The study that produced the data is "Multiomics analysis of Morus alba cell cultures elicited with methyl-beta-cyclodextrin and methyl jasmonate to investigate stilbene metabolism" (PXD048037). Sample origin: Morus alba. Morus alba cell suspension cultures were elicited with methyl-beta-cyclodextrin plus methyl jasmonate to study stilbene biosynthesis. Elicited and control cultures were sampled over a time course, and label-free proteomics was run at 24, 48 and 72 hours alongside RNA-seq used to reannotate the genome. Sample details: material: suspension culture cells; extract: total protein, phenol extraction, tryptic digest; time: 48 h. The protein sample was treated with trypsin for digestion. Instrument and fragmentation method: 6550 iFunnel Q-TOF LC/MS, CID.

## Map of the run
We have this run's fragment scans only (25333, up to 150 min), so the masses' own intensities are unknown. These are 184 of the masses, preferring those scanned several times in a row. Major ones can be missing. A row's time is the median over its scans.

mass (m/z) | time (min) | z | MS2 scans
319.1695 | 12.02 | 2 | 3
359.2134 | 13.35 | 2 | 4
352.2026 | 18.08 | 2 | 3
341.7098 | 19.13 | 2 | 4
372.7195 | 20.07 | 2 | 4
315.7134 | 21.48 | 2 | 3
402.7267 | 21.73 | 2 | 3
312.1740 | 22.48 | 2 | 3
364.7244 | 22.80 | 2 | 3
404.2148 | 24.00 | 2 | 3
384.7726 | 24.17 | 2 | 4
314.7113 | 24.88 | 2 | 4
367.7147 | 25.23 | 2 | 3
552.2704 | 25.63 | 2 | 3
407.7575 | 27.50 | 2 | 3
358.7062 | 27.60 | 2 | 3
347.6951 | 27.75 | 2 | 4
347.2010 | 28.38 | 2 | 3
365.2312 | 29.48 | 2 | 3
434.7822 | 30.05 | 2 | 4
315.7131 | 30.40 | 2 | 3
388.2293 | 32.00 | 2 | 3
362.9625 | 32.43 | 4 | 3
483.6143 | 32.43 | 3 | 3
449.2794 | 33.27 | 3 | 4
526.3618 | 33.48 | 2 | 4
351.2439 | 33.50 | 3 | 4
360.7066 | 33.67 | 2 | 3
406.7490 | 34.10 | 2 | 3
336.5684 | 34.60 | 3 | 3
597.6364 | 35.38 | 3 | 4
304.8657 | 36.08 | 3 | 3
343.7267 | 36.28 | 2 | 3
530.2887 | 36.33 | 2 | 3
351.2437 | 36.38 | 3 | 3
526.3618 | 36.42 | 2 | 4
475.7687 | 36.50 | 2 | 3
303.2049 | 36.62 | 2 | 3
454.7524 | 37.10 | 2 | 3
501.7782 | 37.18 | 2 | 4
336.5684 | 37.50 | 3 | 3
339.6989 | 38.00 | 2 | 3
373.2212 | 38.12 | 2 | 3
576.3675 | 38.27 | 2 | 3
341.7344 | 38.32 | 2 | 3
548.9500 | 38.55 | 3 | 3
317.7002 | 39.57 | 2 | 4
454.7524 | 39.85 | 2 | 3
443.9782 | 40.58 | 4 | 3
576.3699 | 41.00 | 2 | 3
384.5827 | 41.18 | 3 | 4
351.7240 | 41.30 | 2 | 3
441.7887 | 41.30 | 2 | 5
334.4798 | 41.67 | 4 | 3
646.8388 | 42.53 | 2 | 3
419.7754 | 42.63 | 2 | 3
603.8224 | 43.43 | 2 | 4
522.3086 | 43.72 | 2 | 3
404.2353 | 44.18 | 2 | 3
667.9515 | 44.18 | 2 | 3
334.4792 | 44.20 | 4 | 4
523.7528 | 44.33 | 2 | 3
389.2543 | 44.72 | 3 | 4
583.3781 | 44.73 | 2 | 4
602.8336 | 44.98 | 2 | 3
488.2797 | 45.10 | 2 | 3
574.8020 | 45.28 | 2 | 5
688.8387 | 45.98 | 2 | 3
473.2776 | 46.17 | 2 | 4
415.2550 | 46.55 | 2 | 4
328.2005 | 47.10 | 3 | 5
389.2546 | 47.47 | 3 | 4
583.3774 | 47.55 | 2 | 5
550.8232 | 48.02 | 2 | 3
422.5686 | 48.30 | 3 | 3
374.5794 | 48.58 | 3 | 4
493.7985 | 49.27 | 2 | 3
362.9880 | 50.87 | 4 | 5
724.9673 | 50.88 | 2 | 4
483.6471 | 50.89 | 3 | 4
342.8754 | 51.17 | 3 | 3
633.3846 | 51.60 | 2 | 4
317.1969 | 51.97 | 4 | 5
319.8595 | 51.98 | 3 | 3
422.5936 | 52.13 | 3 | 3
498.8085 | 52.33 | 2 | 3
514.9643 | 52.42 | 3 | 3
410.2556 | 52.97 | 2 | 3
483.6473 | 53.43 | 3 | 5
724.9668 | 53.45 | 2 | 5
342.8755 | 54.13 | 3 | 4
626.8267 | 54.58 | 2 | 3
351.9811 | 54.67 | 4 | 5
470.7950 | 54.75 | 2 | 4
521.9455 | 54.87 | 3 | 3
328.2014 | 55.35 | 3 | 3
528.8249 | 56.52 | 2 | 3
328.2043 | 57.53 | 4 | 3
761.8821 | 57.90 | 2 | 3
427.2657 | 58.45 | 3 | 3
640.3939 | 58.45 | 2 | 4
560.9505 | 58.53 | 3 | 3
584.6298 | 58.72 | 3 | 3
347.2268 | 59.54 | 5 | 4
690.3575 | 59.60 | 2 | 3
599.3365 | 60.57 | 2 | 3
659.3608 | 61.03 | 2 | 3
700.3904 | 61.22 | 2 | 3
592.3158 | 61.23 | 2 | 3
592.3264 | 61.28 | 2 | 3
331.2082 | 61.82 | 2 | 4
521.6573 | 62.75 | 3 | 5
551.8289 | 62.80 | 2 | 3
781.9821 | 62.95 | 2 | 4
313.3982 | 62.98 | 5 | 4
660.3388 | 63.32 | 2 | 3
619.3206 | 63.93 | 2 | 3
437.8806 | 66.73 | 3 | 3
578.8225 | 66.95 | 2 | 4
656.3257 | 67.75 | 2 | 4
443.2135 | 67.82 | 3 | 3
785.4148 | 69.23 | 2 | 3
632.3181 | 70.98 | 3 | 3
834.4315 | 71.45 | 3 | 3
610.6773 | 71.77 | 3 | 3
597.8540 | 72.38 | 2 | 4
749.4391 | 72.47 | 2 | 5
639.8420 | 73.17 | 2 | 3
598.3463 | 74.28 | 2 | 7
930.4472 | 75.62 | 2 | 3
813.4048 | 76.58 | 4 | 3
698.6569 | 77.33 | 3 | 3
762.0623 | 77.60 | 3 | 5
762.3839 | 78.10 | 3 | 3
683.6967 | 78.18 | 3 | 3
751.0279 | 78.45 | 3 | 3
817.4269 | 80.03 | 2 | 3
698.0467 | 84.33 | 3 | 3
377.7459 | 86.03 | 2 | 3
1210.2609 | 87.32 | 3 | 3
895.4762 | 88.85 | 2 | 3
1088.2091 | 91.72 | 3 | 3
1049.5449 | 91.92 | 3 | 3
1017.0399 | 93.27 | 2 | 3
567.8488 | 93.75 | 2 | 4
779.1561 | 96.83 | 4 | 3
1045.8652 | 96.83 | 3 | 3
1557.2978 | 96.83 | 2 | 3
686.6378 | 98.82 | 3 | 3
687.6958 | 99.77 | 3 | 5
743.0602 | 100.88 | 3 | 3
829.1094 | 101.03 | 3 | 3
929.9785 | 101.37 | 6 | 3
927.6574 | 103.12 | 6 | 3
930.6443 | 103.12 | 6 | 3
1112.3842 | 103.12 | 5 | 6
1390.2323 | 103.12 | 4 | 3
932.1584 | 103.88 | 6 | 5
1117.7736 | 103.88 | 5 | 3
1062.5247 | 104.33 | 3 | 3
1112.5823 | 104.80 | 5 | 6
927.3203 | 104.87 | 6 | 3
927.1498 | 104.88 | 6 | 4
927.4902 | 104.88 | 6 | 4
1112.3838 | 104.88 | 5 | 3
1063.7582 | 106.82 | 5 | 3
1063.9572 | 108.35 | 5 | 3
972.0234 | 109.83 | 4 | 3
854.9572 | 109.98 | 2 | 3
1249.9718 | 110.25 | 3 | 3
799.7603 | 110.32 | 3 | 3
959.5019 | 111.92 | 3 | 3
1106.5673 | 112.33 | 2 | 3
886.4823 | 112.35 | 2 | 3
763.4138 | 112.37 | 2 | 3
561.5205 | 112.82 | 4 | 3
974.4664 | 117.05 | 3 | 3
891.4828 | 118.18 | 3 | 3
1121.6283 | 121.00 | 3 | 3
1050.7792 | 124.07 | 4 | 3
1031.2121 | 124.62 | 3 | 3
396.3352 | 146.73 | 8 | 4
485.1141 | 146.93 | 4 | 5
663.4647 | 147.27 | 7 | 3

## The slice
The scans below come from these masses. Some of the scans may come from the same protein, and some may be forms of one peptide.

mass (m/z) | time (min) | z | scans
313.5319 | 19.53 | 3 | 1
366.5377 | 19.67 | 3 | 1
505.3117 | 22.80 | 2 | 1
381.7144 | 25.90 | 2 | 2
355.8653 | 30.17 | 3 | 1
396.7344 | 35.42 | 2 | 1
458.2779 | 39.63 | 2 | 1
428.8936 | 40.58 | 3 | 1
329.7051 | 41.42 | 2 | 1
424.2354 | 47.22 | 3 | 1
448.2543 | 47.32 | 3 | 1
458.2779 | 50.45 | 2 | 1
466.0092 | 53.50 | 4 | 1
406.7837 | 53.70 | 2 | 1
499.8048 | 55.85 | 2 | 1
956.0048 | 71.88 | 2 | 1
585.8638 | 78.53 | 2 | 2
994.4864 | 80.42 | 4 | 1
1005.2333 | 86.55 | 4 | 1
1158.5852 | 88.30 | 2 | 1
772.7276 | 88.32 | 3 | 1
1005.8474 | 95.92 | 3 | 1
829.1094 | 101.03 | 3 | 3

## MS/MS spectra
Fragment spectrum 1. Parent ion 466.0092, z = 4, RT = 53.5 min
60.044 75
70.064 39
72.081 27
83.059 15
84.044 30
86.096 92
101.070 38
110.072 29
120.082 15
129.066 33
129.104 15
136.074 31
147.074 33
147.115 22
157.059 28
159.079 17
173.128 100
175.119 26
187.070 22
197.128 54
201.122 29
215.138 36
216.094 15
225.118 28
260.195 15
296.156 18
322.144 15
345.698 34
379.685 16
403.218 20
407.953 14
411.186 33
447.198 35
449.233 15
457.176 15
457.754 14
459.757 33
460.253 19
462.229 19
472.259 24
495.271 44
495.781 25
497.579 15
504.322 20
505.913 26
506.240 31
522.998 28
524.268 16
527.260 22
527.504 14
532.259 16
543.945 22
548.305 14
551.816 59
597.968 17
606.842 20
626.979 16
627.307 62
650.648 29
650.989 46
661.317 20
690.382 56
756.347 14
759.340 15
Labelled peaks: no ion series assigned
Possible sequences: unidentified

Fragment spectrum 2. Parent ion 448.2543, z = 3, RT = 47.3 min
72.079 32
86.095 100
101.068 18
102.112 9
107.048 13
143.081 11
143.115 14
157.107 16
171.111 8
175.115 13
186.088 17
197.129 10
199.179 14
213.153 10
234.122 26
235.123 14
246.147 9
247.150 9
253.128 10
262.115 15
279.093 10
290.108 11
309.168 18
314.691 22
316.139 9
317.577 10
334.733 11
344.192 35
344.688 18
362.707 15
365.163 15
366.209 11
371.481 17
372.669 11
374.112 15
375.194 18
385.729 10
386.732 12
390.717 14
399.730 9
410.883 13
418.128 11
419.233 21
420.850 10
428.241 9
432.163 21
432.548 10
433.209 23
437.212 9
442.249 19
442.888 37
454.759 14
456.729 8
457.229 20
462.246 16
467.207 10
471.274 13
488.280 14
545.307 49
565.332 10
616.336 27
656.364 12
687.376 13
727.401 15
Labelled peaks: 375.194 [y3 +EAR] | 488.280 [y4 +I] | 545.307 [y5 +G] | 616.336 [y6 +A] | 687.376 [y7 +A] | 344.192 [y7++] | 171.111 [b2 +GL] | 442.249 [b4 +RD] | 656.364 [b6 +TI] | 727.401 [b7 +A] | 399.730 [b8++ +A] | 428.241 [b9++ +G] | 157.107 [y1-H2O] | 390.717 [b8-H2O++] | 419.233 [b9-H2O++] | 143.115 [a2] | 86.095 [imm L/I]
Possible sequences: {"GLRDTIAAGIEAR": "very high"}
Source protein: alanine transaminase (L484_017993, W9RA79, Morus notabilis)

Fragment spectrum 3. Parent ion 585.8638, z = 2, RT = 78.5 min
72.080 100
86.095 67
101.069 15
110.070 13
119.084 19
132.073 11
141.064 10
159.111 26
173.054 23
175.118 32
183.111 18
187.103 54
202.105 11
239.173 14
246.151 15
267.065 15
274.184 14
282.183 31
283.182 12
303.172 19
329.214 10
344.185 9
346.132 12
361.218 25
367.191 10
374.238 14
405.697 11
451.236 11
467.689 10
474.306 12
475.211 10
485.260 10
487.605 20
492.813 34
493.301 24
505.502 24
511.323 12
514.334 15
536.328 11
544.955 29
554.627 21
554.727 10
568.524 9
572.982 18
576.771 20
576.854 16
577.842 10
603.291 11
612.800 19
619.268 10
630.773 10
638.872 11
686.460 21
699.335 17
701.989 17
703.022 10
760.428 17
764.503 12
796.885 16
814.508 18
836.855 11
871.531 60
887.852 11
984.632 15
Labelled peaks: 175.118 [y1 +R] | 274.184 [y2 +V] | 361.218 [y3 +S] | 474.306 [y4 +L] | 686.460 [y6 +VL] | 814.508 [y7 +Q] | 871.531 [y8 +G] | 984.632 [y9 +I] | 492.813 [y9++] | 536.328 [y10++ +S] | 282.183 [b3-H2O] | 159.111 [a2] | 576.854 [prec-H2O++] | 72.080 [imm V] | 86.095 [imm L/I]
Possible sequences: {"VSIGQVLLSVR": "very high"}
Source protein: 60S ribosomal protein L10 (L484_024157, W9RLX2, Morus notabilis)

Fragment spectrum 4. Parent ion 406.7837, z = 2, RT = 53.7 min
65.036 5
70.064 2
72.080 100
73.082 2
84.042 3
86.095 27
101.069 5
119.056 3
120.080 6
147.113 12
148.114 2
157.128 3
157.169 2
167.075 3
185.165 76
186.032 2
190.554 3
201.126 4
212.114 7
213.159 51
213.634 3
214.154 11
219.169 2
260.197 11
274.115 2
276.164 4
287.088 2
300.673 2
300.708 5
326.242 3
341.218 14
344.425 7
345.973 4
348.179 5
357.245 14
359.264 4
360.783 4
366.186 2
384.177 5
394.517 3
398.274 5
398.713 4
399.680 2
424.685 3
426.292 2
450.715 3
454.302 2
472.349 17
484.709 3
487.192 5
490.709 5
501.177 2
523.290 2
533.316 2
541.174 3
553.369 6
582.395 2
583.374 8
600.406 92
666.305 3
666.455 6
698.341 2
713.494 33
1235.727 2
Labelled peaks: 147.113 [y1 +K] | 260.197 [y2 +L] | 359.264 [y3 +V] | 472.349 [y4 +I] | 600.406 [y5 +Q] | 300.708 [y5++] | 713.494 [y6 +L] | 357.245 [y6++] | 213.159 [b2 +VL] | 341.218 [b3 +Q] | 454.302 [b4 +I] | 553.369 [b5 +V] | 666.455 [b6 +L] | 583.374 [y5-NH3] | 185.165 [a2] | 398.274 [prec-NH3++] | 326.242 [int. IVL] | 72.080 [imm V] | 86.095 [imm L/I] | 73.082 [imm V isotope] | 148.114 [y1 isotope]
Possible sequences: {"VLQIVLK": "high", "VLQLVIK": "very low"}
I/L variants: identical fragment masses.
Source protein: phosphoribosylformylglycinamidine cyclo-ligase (L484_004901, W9R3S0, Morus notabilis)

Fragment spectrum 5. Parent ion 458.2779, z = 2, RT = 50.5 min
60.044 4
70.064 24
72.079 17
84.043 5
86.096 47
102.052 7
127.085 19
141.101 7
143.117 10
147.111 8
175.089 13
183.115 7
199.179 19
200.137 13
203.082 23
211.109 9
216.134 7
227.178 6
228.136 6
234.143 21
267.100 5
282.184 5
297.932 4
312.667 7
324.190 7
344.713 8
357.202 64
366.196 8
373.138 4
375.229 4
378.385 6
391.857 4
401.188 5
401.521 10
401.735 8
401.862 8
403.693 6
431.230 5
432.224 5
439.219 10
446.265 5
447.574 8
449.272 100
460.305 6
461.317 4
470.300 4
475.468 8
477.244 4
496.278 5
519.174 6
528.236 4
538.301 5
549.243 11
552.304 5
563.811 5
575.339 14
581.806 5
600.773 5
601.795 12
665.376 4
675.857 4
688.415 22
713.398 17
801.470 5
Labelled peaks: 147.111 [y1 +K] | 234.143 [y2 +S] | 460.305 [y4 +LI] | 575.339 [y5 +D] | 688.415 [y6 +L] | 344.713 [y6++] | 228.136 [b2 +QV] | 216.134 [y2-H2O] | 211.109 [b2-NH3] | 324.190 [b3-NH3] | 439.219 [b4-NH3] | 552.304 [b5-NH3] | 665.376 [b6-NH3] | 200.137 [a2] | 449.272 [prec-H2O++] | 60.044 [imm S] | 72.079 [imm V] | 84.043 [imm Q-NH3] | 86.096 [imm L/I]
Possible sequences: {"QVLDLISK": "moderate"}
Source protein: phosphoribosylformylglycinamidine cyclo-ligase (L484_004901, W9R3S0, Morus notabilis), if the peptide is right

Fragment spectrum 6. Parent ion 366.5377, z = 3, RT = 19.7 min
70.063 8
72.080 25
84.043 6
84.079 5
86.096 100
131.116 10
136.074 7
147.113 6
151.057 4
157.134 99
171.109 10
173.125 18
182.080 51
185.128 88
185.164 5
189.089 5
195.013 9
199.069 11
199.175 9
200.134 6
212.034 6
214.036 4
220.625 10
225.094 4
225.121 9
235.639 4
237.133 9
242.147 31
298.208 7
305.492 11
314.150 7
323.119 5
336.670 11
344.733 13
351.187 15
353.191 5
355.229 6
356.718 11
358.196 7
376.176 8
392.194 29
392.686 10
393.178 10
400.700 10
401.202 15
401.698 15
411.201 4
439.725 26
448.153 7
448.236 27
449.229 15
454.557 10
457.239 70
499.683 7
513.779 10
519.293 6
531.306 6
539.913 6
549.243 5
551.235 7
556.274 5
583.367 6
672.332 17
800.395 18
Labelled peaks: 147.113 [y1 +K] | 235.639 [y4++ +VHS] | 672.332 [y6 +SD] | 336.670 [y6++] | 800.395 [y7 +Q] | 400.700 [y7++] | 457.239 [y8++ +L] | 513.779 [y9++ +L] | 185.128 [b2 +AL] | 298.208 [b3 +L] | 353.191 [y3-H2O] | 448.236 [y8-H2O++] | 157.134 [a2] | 237.133 [int. VH] | 72.080 [imm V] | 84.043 [imm Q-NH3] | 84.079 [imm K-NH3] | 86.096 [imm L/I]
Possible sequences: {"ALLQSDVHSK": "very high"}
Source protein: 3'(2'),5'-bisphosphate nucleotidase (L484_020691, W9QUB9, Morus notabilis)

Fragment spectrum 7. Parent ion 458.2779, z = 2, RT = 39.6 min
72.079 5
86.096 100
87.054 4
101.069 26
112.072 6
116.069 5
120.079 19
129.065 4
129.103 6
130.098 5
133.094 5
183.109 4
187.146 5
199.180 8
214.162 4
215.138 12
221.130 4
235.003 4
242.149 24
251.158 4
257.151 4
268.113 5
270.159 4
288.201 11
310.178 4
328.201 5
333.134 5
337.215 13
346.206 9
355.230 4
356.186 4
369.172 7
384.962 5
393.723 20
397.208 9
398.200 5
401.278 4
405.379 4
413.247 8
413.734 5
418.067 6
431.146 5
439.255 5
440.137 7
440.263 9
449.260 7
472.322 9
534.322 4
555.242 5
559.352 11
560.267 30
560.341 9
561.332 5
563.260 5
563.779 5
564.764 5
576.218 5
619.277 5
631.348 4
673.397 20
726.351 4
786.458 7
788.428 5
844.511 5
Labelled peaks: 288.201 [y2 +IR] | 472.322 [y4 +AI] | 559.352 [y5 +S] | 673.397 [y6 +N] | 129.065 [b2 +AG] | 242.149 [b3 +L] | 356.186 [b4 +N] | 328.201 [y6-H2O++] | 413.247 [y8-H2O++] | 101.069 [a2] | 449.260 [prec-NH3++] | 86.096 [imm L/I] | 87.054 [imm N]
Possible sequences: {"AGLNSAIIR as its M+1 isotope": "very high"}
Source protein: Vacuolar protein sorting-associated protein 4 (L484_022368, W9QRN7, Morus notabilis)

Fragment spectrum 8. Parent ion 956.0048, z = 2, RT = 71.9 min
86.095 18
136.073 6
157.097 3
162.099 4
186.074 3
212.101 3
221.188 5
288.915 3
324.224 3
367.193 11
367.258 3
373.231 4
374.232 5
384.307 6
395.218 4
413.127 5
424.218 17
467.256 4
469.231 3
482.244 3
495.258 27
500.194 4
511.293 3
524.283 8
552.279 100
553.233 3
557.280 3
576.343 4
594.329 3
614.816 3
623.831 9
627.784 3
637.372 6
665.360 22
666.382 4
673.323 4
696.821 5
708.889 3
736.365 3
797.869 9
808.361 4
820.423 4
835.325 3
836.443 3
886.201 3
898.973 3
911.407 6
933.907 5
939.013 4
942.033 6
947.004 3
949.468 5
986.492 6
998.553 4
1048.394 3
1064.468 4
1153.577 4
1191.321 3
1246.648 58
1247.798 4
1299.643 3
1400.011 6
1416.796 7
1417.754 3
Labelled peaks: 576.343 [y5] | 736.365 [y6 +C[+57.0215]] | 1246.648 [y11] | 623.831 [y11++] | 708.889 [y13++ +GI] | 367.193 [b4] | 424.218 [b5 +G] | 495.258 [b6 +A] | 552.279 [b7 +G] | 665.360 [b8 +I] | 614.816 [y11-H2O++] | 524.283 [a7] | 637.372 [a8] | 947.004 [prec-H2O++] | 212.101 [int. PN] | 86.095 [imm L/I]
Possible sequences: {"[-17.0265]-QAALGAGIPNTVVC[+57.0215]TTINK": "high"}
Source protein: Acetyl-CoA acetyltransferase 1 (AACT1, A0A1D8KVU8, Morus alba)

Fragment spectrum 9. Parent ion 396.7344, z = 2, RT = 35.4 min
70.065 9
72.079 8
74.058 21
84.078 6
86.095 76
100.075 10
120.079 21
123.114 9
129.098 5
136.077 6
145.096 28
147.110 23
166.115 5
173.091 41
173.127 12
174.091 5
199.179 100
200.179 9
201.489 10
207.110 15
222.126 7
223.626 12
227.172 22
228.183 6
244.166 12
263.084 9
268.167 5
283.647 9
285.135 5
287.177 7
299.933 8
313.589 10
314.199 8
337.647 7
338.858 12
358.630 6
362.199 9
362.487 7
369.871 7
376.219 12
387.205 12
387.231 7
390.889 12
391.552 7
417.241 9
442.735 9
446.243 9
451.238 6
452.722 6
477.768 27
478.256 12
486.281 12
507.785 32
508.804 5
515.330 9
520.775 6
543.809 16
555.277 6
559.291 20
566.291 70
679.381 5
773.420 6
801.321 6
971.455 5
Labelled peaks: 147.110 [y1 +K] | 362.199 [y3 +NT] | 566.291 [y5 +FG] | 283.647 [y5++] | 679.381 [y6 +I] | 227.172 [b2 +LI] | 199.179 [a2] | 74.058 [imm T] | 86.095 [imm L/I] | 120.079 [imm F]
Possible sequences: {"LIFGNTK": "moderate"}
Source protein: Probable bifunctional methylthioribulose-1-phosphate dehydratase/enolase-phosphatase E1 (L484_011320, W9R946, Morus notabilis), if the peptide is right

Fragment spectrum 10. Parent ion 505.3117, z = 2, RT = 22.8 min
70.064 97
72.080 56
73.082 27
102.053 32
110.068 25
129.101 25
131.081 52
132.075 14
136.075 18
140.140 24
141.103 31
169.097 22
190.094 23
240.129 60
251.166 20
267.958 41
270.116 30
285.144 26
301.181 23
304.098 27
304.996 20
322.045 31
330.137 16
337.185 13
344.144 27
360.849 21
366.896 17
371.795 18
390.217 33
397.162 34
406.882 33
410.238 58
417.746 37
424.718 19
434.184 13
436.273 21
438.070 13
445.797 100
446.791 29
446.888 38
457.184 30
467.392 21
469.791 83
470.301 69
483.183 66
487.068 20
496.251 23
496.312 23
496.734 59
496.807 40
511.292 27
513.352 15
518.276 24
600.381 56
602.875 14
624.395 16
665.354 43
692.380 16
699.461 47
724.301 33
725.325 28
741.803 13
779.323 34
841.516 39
Labelled peaks: 513.352 [y4] | 600.381 [y5 +S] | 699.461 [y6 +V] | 841.516 [y8 +AA] | 469.791 [y9++ +P] | 169.097 [b2 +AP] | 410.238 [b5 +AAV] | 141.103 [a2] | 496.312 [prec-H2O++] | 496.807 [prec-NH3++] | 70.064 [imm P] | 72.080 [imm V]
Possible sequences: {"APAAVSIKPR": "very high"}
Source protein: Acetyl-CoA acetyltransferase 1 (AACT1, A0A1D8KVU8, Morus alba)

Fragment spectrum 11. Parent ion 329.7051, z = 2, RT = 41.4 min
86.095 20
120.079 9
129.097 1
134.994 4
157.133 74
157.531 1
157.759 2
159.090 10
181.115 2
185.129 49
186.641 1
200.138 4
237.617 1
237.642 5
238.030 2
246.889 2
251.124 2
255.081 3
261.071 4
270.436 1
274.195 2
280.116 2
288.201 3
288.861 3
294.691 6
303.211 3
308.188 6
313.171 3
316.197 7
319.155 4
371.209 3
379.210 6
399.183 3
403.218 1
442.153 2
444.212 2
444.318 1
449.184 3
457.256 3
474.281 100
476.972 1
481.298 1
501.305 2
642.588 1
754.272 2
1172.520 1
Labelled peaks: no ion series assigned
Possible sequences: no peptide assigned

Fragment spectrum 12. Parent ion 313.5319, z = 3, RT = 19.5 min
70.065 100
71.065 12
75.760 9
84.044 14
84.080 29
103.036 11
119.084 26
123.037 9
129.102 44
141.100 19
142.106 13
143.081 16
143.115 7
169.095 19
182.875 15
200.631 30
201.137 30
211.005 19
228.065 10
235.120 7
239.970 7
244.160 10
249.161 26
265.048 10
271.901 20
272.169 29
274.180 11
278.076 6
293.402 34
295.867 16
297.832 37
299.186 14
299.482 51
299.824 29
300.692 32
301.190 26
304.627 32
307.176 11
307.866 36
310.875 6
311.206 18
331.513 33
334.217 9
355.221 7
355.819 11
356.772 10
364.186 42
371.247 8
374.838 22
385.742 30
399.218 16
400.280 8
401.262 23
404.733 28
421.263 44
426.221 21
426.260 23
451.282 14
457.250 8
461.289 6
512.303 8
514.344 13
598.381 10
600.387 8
Labelled peaks: 272.169 [y2 +PR] | 300.692 [y5++ +SIK] | 385.742 [y7++ +AV] | 421.263 [y8++ +A] | 169.095 [b2 +PA] | 141.100 [a2] | 70.065 [imm P] | 84.080 [imm K-NH3]
Possible sequences: {"PAAVSIKPR": "very low"}
Source protein: Acetyl-CoA acetyltransferase 1 (AACT1, A0A1D8KVU8, Morus alba), if the peptide is right

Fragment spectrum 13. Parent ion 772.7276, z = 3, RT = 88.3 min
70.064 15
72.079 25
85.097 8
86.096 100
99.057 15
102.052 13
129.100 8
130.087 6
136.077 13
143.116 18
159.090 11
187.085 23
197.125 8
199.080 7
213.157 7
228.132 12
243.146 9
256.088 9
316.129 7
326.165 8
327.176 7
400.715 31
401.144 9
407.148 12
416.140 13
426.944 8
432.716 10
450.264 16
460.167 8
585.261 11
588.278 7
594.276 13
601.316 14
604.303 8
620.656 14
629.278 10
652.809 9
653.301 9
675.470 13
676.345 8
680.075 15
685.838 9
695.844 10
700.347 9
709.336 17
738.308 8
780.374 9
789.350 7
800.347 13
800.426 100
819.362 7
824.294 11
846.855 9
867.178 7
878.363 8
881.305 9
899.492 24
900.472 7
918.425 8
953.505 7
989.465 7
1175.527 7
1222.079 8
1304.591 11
Labelled peaks: 604.303 [y6] | 800.426 [y8 +PV] | 400.715 [y8++] | 899.492 [y9 +V] | 918.425 [b10] | 989.465 [b11 +A] | 1304.591 [b13 +WE] | 143.116 [a2] | 213.157 [int. IV] | 316.129 [int. WE] | 70.064 [imm P] | 72.079 [imm V] | 86.096 [imm L/I] | 159.090 [imm W]
Possible sequences: {"GIAAQDSGAFAWEIVPVEVSGGR": "high"}
Source protein: Acetyl-CoA acetyltransferase 1 (AACT1, A0A1D8KVU8, Morus alba)

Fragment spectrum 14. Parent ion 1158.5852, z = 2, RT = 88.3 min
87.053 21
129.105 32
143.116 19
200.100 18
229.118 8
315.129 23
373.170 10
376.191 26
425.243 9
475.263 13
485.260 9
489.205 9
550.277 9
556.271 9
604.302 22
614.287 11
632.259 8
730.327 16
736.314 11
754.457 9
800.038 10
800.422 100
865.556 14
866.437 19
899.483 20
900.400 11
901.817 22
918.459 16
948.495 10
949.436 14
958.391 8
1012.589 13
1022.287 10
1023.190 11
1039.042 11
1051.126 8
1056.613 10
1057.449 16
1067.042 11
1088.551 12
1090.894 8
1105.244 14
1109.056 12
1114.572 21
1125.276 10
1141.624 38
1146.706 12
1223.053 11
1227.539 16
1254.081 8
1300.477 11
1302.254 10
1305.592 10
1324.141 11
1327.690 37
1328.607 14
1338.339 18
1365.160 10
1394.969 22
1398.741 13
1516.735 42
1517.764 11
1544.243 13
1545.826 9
The same neutral mass as scan 13, at another charge and at about the same time. The peaks in common include that scan's y6, y8 and y9.
Labelled peaks: 376.191 [y4] | 475.263 [y5 +V] | 604.302 [y6 +E] | 800.422 [y8 +PV] | 899.483 [y9 +V] | 1012.589 [y10 +I] | 1141.624 [y11 +E] | 1327.690 [y12 +W] | 1398.741 [y13 +A] | 1545.826 [y14 +F] | 556.271 [b6] | 1516.735 [b15] | 143.116 [a2] | 315.129 [int. AQD] | 373.170 [int. EVSG]
Possible sequences: {"GIAAQDSGAFAWEIVPVEVSGGR": "very high"}
Source protein: Acetyl-CoA acetyltransferase 1 (AACT1, A0A1D8KVU8, Morus alba)

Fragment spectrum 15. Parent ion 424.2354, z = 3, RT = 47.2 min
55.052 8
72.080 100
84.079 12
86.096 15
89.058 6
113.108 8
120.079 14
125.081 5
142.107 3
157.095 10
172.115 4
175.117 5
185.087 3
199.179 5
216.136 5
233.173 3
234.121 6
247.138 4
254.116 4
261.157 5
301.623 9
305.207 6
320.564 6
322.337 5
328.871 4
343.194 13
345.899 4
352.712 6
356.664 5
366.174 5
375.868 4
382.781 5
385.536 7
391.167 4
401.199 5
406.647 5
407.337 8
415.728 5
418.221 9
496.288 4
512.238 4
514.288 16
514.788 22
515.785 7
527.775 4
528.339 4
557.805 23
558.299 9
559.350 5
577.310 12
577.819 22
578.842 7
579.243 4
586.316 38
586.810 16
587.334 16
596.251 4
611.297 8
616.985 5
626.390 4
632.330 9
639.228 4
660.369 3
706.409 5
Labelled peaks: 175.117 [y1 +R] | 559.350 [y5] | 706.409 [y6 +F] | 514.288 [y9++ +PSH] | 343.194 [y9+++] | 557.805 [y10++ +S] | 586.316 [y11++ +G] | 157.095 [b2 +VG] | 577.310 [y11-H2O++] | 216.136 [a3] | 72.080 [imm V] | 86.096 [imm L/I] | 120.079 [imm F]
Possible sequences: {"VGSPSHFSALLR": "high"}
Source protein: Outer envelope pore protein 21B (L484_024821, W9R708, Morus notabilis)

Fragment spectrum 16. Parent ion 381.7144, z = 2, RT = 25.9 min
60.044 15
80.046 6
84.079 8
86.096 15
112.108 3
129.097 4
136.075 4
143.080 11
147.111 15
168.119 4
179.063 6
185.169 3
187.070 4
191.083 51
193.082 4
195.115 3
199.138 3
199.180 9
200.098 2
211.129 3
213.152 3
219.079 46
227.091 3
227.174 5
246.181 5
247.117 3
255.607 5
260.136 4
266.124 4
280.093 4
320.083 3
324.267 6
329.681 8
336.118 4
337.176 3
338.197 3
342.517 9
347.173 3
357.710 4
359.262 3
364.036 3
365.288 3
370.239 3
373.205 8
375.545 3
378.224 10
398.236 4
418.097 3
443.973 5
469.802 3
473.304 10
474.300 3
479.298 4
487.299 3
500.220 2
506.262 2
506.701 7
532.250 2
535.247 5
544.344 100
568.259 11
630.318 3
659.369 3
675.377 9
Labelled peaks: 147.111 [y1 +K] | 246.181 [y2 +V] | 359.262 [y3 +I] | 473.304 [y4 +N] | 544.344 [y5 +A] | 675.377 [y6 +M] | 338.197 [y6++] | 219.079 [b2 +SM] | 329.681 [y6-NH3++] | 500.220 [b5-NH3] | 60.044 [a1] | 191.083 [a2] | 373.205 [prec-NH3++] | 398.236 [int. ANIV] | 84.079 [imm K-NH3] | 86.096 [imm L/I]
Possible sequences: {"SMANIVK": "very high"}
Source protein: Charged multivesicular body protein 1 (L484_008124, W9R194, Morus notabilis)

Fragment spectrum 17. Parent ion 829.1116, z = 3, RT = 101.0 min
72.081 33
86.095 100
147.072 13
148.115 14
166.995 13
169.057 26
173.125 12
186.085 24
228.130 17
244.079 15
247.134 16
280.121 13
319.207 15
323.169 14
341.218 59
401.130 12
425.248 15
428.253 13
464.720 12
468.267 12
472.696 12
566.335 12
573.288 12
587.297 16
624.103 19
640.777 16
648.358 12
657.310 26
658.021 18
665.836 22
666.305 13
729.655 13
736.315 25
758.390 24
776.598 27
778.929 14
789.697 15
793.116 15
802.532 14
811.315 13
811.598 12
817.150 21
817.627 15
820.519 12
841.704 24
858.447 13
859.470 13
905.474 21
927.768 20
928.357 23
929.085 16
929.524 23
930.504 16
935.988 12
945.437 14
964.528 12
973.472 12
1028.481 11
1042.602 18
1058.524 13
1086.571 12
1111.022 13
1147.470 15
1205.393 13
Labelled peaks: 341.218 [y3 +PPK] | 428.253 [y4 +S] | 929.524 [y9] | 1042.602 [y10 +L] | 945.437 [b9] | 1058.524 [b10 +I] | 566.335 [b6-H2O] | 72.081 [imm V] | 86.095 [imm L/I]
Possible sequences: {"VASVNLC[+57.0215]SNISGQILASLVMSPPK": "high"}
Source protein: alanine transaminase (L484_017993, W9RA79, Morus notabilis)

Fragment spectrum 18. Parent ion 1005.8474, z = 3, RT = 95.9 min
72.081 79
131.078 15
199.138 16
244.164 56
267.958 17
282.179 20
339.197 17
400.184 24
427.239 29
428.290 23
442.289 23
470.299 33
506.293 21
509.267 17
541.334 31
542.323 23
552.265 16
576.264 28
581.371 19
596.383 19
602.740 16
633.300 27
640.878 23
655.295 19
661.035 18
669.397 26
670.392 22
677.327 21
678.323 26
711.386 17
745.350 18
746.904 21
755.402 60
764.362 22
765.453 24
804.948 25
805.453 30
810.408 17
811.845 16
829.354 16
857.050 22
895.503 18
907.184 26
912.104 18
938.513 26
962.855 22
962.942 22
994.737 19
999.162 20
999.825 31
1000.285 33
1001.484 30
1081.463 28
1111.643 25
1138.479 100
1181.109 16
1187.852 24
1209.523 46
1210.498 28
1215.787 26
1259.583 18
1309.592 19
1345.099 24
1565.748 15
Labelled peaks: 244.164 [y2 +PK] | 677.327 [y6] | 764.362 [y7 +S] | 1081.463 [y10 +GME] | 1138.479 [y11 +G] | 1209.523 [y12 +A] | 470.299 [b5] | 541.334 [b6 +A] | 669.397 [b7 +Q] | 745.350 [y15-NH3++] | 1001.484 [y20-NH3++] | 400.184 [int. GIND] | 72.081 [imm V]
Possible sequences: {"ATILAAQSIQLGINDVVVAGGMESMSNTPK": "high"}
Source protein: Acetyl-CoA acetyltransferase 1 (AACT1, A0A1D8KVU8, Morus alba)

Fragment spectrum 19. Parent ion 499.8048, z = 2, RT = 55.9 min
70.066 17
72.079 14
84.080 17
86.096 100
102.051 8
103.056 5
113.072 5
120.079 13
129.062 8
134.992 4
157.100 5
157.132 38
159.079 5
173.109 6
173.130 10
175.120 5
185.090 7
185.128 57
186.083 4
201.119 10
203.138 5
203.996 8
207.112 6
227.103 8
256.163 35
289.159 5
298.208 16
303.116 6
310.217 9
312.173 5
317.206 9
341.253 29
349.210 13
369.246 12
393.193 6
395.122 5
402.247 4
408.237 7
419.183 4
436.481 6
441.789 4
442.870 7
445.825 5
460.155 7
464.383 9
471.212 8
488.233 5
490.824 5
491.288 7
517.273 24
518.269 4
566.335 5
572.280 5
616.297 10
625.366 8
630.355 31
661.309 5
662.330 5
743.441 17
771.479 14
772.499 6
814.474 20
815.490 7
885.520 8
Labelled peaks: 175.120 [y1 +R] | 289.159 [y2 +N] | 402.247 [y3 +I] | 517.273 [y4 +D] | 630.355 [y5 +I] | 743.441 [y6 +L] | 814.474 [y7 +A] | 885.520 [y8 +A] | 185.128 [b2 +LA] | 256.163 [b3 +A] | 369.246 [b4 +L] | 157.132 [a2] | 341.253 [a4] | 491.288 [prec-NH3++] | 86.096 [imm L/I]
Possible sequences: {"LAALIDINR": "very high"}
Source protein: Bifunctional inhibitor/plant lipid transfer protein/seed storage helical domain-containing protein (L484_023388, W9S5I4, Morus notabilis)

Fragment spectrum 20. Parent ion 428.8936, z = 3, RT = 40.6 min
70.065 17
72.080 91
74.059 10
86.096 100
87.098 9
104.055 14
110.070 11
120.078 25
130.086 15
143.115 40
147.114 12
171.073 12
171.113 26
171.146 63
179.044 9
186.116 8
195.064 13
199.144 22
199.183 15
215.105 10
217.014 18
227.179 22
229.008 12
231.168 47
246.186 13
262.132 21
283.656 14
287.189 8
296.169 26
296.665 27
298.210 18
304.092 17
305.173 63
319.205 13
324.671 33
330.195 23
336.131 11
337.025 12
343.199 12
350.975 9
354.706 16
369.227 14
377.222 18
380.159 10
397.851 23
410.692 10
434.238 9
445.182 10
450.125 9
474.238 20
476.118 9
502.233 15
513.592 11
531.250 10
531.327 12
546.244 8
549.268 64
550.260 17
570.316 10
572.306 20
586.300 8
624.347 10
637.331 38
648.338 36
Labelled peaks: 147.114 [y1 +K] | 74.059 [y1++] | 246.186 [y2 +V] | 377.222 [y3 +M] | 434.238 [y4 +G] | 549.268 [y5 +D] | 648.338 [y6 +V] | 324.671 [y6++] | 586.300 [y11++] | 171.113 [b2 +LG] | 637.331 [b6] | 130.086 [y1-NH3] | 531.250 [y5-H2O] | 72.080 [imm V] | 86.096 [imm L/I] | 104.055 [imm M] | 110.070 [imm H]
Possible sequences: {"LGHDTIVDGMVK": "very high"}
Source protein: a variant or close relative of Acetyl-CoA acetyltransferase 1 (AACT1, A0A1D8KVU8, Morus alba)

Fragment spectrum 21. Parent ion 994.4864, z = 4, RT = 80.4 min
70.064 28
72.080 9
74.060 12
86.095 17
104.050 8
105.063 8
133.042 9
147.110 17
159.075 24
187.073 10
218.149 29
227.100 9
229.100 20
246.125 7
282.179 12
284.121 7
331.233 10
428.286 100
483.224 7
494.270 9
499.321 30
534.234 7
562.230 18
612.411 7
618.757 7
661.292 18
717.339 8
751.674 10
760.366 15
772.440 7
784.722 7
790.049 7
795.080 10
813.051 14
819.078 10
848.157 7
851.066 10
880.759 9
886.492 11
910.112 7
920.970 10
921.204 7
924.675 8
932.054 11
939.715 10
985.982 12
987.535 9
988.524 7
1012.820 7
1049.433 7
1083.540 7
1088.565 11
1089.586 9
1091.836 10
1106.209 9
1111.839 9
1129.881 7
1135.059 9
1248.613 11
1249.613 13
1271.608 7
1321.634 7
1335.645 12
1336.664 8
Labelled peaks: 147.110 [y1 +K] | 74.060 [y1++] | 218.149 [y2 +A] | 331.233 [y3 +L] | 428.286 [y4 +P] | 499.321 [y5 +A] | 612.411 [y6 +L] | 772.440 [y7 +C[+57.0215]] | 886.492 [y8 +N] | 987.535 [y9 +T] | 494.270 [y9++] | 1088.565 [y10 +T] | 1248.613 [y11 +C[+57.0215]] | 1335.645 [y12 +S] | 187.073 [b2 +DA] | 284.121 [b3 +P] | 562.230 [b5 +MF] | 661.292 [b6 +V] | 760.366 [b7 +V] | 1135.059 [b20++] | 790.049 [b21+++ +V] | 819.078 [b22+++ +S] | 880.759 [b24+++ +NA] | 159.075 [a2] | 534.234 [a5] | 227.100 [int. PE] | 229.100 [int. PM] | 282.179 [int. LAP] | 70.064 [imm P] | 72.080 [imm V] | 86.095 [imm L/I] | 104.050 [imm M] | 133.042 [imm C(cam)] | 1249.613 [y11 isotope]
Possible sequences: {"DAPMFVVGVNEHEYKPELNVVSNASC[+57.0215]TTNC[+57.0215]LAPLAK": "very high"}
Source protein: Glyceraldehyde-3-phosphate dehydrogenase (L484_006912, W9SF99, Morus notabilis)

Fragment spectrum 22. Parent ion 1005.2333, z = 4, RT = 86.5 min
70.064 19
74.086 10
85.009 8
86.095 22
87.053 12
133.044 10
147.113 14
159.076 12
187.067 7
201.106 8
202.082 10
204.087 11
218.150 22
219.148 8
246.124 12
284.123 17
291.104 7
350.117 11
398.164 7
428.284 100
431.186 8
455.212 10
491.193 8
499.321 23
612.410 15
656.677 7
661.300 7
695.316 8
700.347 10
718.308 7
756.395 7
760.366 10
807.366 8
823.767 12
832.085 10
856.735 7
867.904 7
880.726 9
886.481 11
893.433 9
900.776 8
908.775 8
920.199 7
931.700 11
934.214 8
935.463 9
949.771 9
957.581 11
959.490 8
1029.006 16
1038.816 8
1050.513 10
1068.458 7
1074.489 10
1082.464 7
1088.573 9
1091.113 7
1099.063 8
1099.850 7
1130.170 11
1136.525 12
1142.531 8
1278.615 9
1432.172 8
Labelled peaks: 147.113 [y1 +K] | 218.150 [y2 +A] | 428.284 [y4 +PL] | 499.321 [y5 +A] | 612.410 [y6 +L] | 886.481 [y8 +NC[+57.0215]] | 1088.573 [y10 +TT] | 284.123 [b3 +DAP] | 661.300 [b6 +MFV] | 760.366 [b7 +V] | 1142.531 [b11-NH3] | 159.076 [a2] | 202.082 [int. SN] | 70.064 [imm P] | 86.095 [imm L/I] | 133.044 [imm C(cam)]
Possible sequences: {"DAPMFVVGVNEHEYK[+43.0058]PELNVVSNASC[+57.0215]TTNC[+57.0215]LAPLAK": "very low"}
Source protein: Glyceraldehyde-3-phosphate dehydrogenase (L484_006912, W9SF99, Morus notabilis), if the peptide is right

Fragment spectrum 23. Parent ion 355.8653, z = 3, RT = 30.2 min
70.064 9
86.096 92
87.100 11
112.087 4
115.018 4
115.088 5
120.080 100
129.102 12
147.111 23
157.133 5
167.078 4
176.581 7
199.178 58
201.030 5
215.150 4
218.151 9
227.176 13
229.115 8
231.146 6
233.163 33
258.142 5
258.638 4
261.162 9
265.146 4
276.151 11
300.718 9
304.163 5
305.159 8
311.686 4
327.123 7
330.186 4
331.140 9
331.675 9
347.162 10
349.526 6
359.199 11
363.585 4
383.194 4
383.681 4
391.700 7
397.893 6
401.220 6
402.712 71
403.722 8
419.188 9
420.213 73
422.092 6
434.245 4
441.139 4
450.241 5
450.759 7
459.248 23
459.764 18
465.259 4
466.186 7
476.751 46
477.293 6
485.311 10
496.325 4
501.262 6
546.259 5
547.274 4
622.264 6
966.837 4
Labelled peaks: 147.111 [y1 +K] | 218.151 [y2 +A] | 485.311 [y5 +GPL] | 311.686 [y6++ +H] | 391.700 [y7++ +C[+57.0215]] | 420.213 [y8++ +G] | 476.751 [y9++ +L] | 227.176 [b2 +LL] | 129.102 [y1-H2O] | 383.194 [y7-NH3++] | 199.178 [a2] | 331.140 [int. LGC[+57.0215]] | 70.064 [imm P] | 86.096 [imm L/I] | 87.100 [imm L/I isotope]
Possible sequences: {"LLGC[+57.0215]HGPLAK": "high"}
Source protein: 60S ribosomal protein L10 (L484_024157, W9RLX2, Morus notabilis)

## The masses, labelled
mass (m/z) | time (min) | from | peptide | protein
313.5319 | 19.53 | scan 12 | PAAVSIKPR (only a guess) | AACT1, if the peptide is right
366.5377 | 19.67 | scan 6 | ALLQSDVHSK | 3'(2'),5'-bisphosphate nucleotidase (W9QUB9)
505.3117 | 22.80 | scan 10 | APAAVSIKPR | AACT1
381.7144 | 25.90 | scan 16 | SMANIVK | Charged multivesicular body protein 1 (W9R194)
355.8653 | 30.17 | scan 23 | LLGC[+57.0215]HGPLAK | 60S ribosomal protein L10 (W9RLX2)
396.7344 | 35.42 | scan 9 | LIFGNTK (uncertain) | Probable bifunctional methylthioribulose-1-phosphate dehydratase/enolase-phosphatase E1 (W9R946), if the peptide is right
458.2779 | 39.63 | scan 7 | AGLNSAIIR as its M+1 isotope | Vacuolar protein sorting-associated protein 4 (W9QRN7)
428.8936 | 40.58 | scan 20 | LGHDTIVDGMVK | a variant or close relative of AACT1
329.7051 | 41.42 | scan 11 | unlabelled | -
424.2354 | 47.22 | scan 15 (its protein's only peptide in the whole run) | VGSPSHFSALLR | Outer envelope pore protein 21B (W9R708) (rests on one peptide)
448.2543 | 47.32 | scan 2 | GLRDTIAAGIEAR | alanine transaminase (W9RA79)
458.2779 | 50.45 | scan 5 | QVLDLISK (uncertain) | phosphoribosylformylglycinamidine cyclo-ligase (W9R3S0), if the peptide is right
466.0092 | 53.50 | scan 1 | unlabelled | -
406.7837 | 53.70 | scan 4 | VLQIVLK | phosphoribosylformylglycinamidine cyclo-ligase (W9R3S0)
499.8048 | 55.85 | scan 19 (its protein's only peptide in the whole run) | LAALIDINR | Bifunctional inhibitor/plant lipid transfer protein/seed storage helical domain-containing protein (W9S5I4) (rests on one peptide)
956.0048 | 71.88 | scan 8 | [-17.0265]-QAALGAGIPNTVVC[+57.0215]TTINK | AACT1
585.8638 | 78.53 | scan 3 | VSIGQVLLSVR | 60S ribosomal protein L10 (W9RLX2)
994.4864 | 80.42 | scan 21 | DAPMFVVGVNEHEYKPELNVVSNASC[+57.0215]TTNC[+57.0215]LAPLAK | Glyceraldehyde-3-phosphate dehydrogenase (W9SF99)
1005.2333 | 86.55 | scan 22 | DAPMFVVGVNEHEYK[+43.0058]PELNVVSNASC[+57.0215]TTNC[+57.0215]LAPLAK (only a guess) | Glyceraldehyde-3-phosphate dehydrogenase (W9SF99), if the peptide is right
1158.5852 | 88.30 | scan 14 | GIAAQDSGAFAWEIVPVEVSGGR | AACT1
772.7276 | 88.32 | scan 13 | GIAAQDSGAFAWEIVPVEVSGGR | AACT1
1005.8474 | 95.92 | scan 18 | ATILAAQSIQLGINDVVVAGGMESMSNTPK | AACT1
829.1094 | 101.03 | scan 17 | VASVNLC[+57.0215]SNISGQILASLVMSPPK | alanine transaminase (W9RA79)

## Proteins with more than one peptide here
- Scans 2 and 17: 2 peptides of alanine transaminase (L484_017993, W9RA79, Morus notabilis). These scans cover residues 175-187 and 383-406 of its 537 residues.
- Scans 3 and 23: 2 peptides of 60S ribosomal protein L10 (L484_024157, W9RLX2, Morus notabilis). These scans cover residues 483-493 and 553-562 of its 574 residues.
- Scans 8, 10, 13, 14, 18 and 20: 5 peptides of Acetyl-CoA acetyltransferase 1 (AACT1, A0A1D8KVU8, Morus alba) or of its close relatives. Scan 12 may belong here too.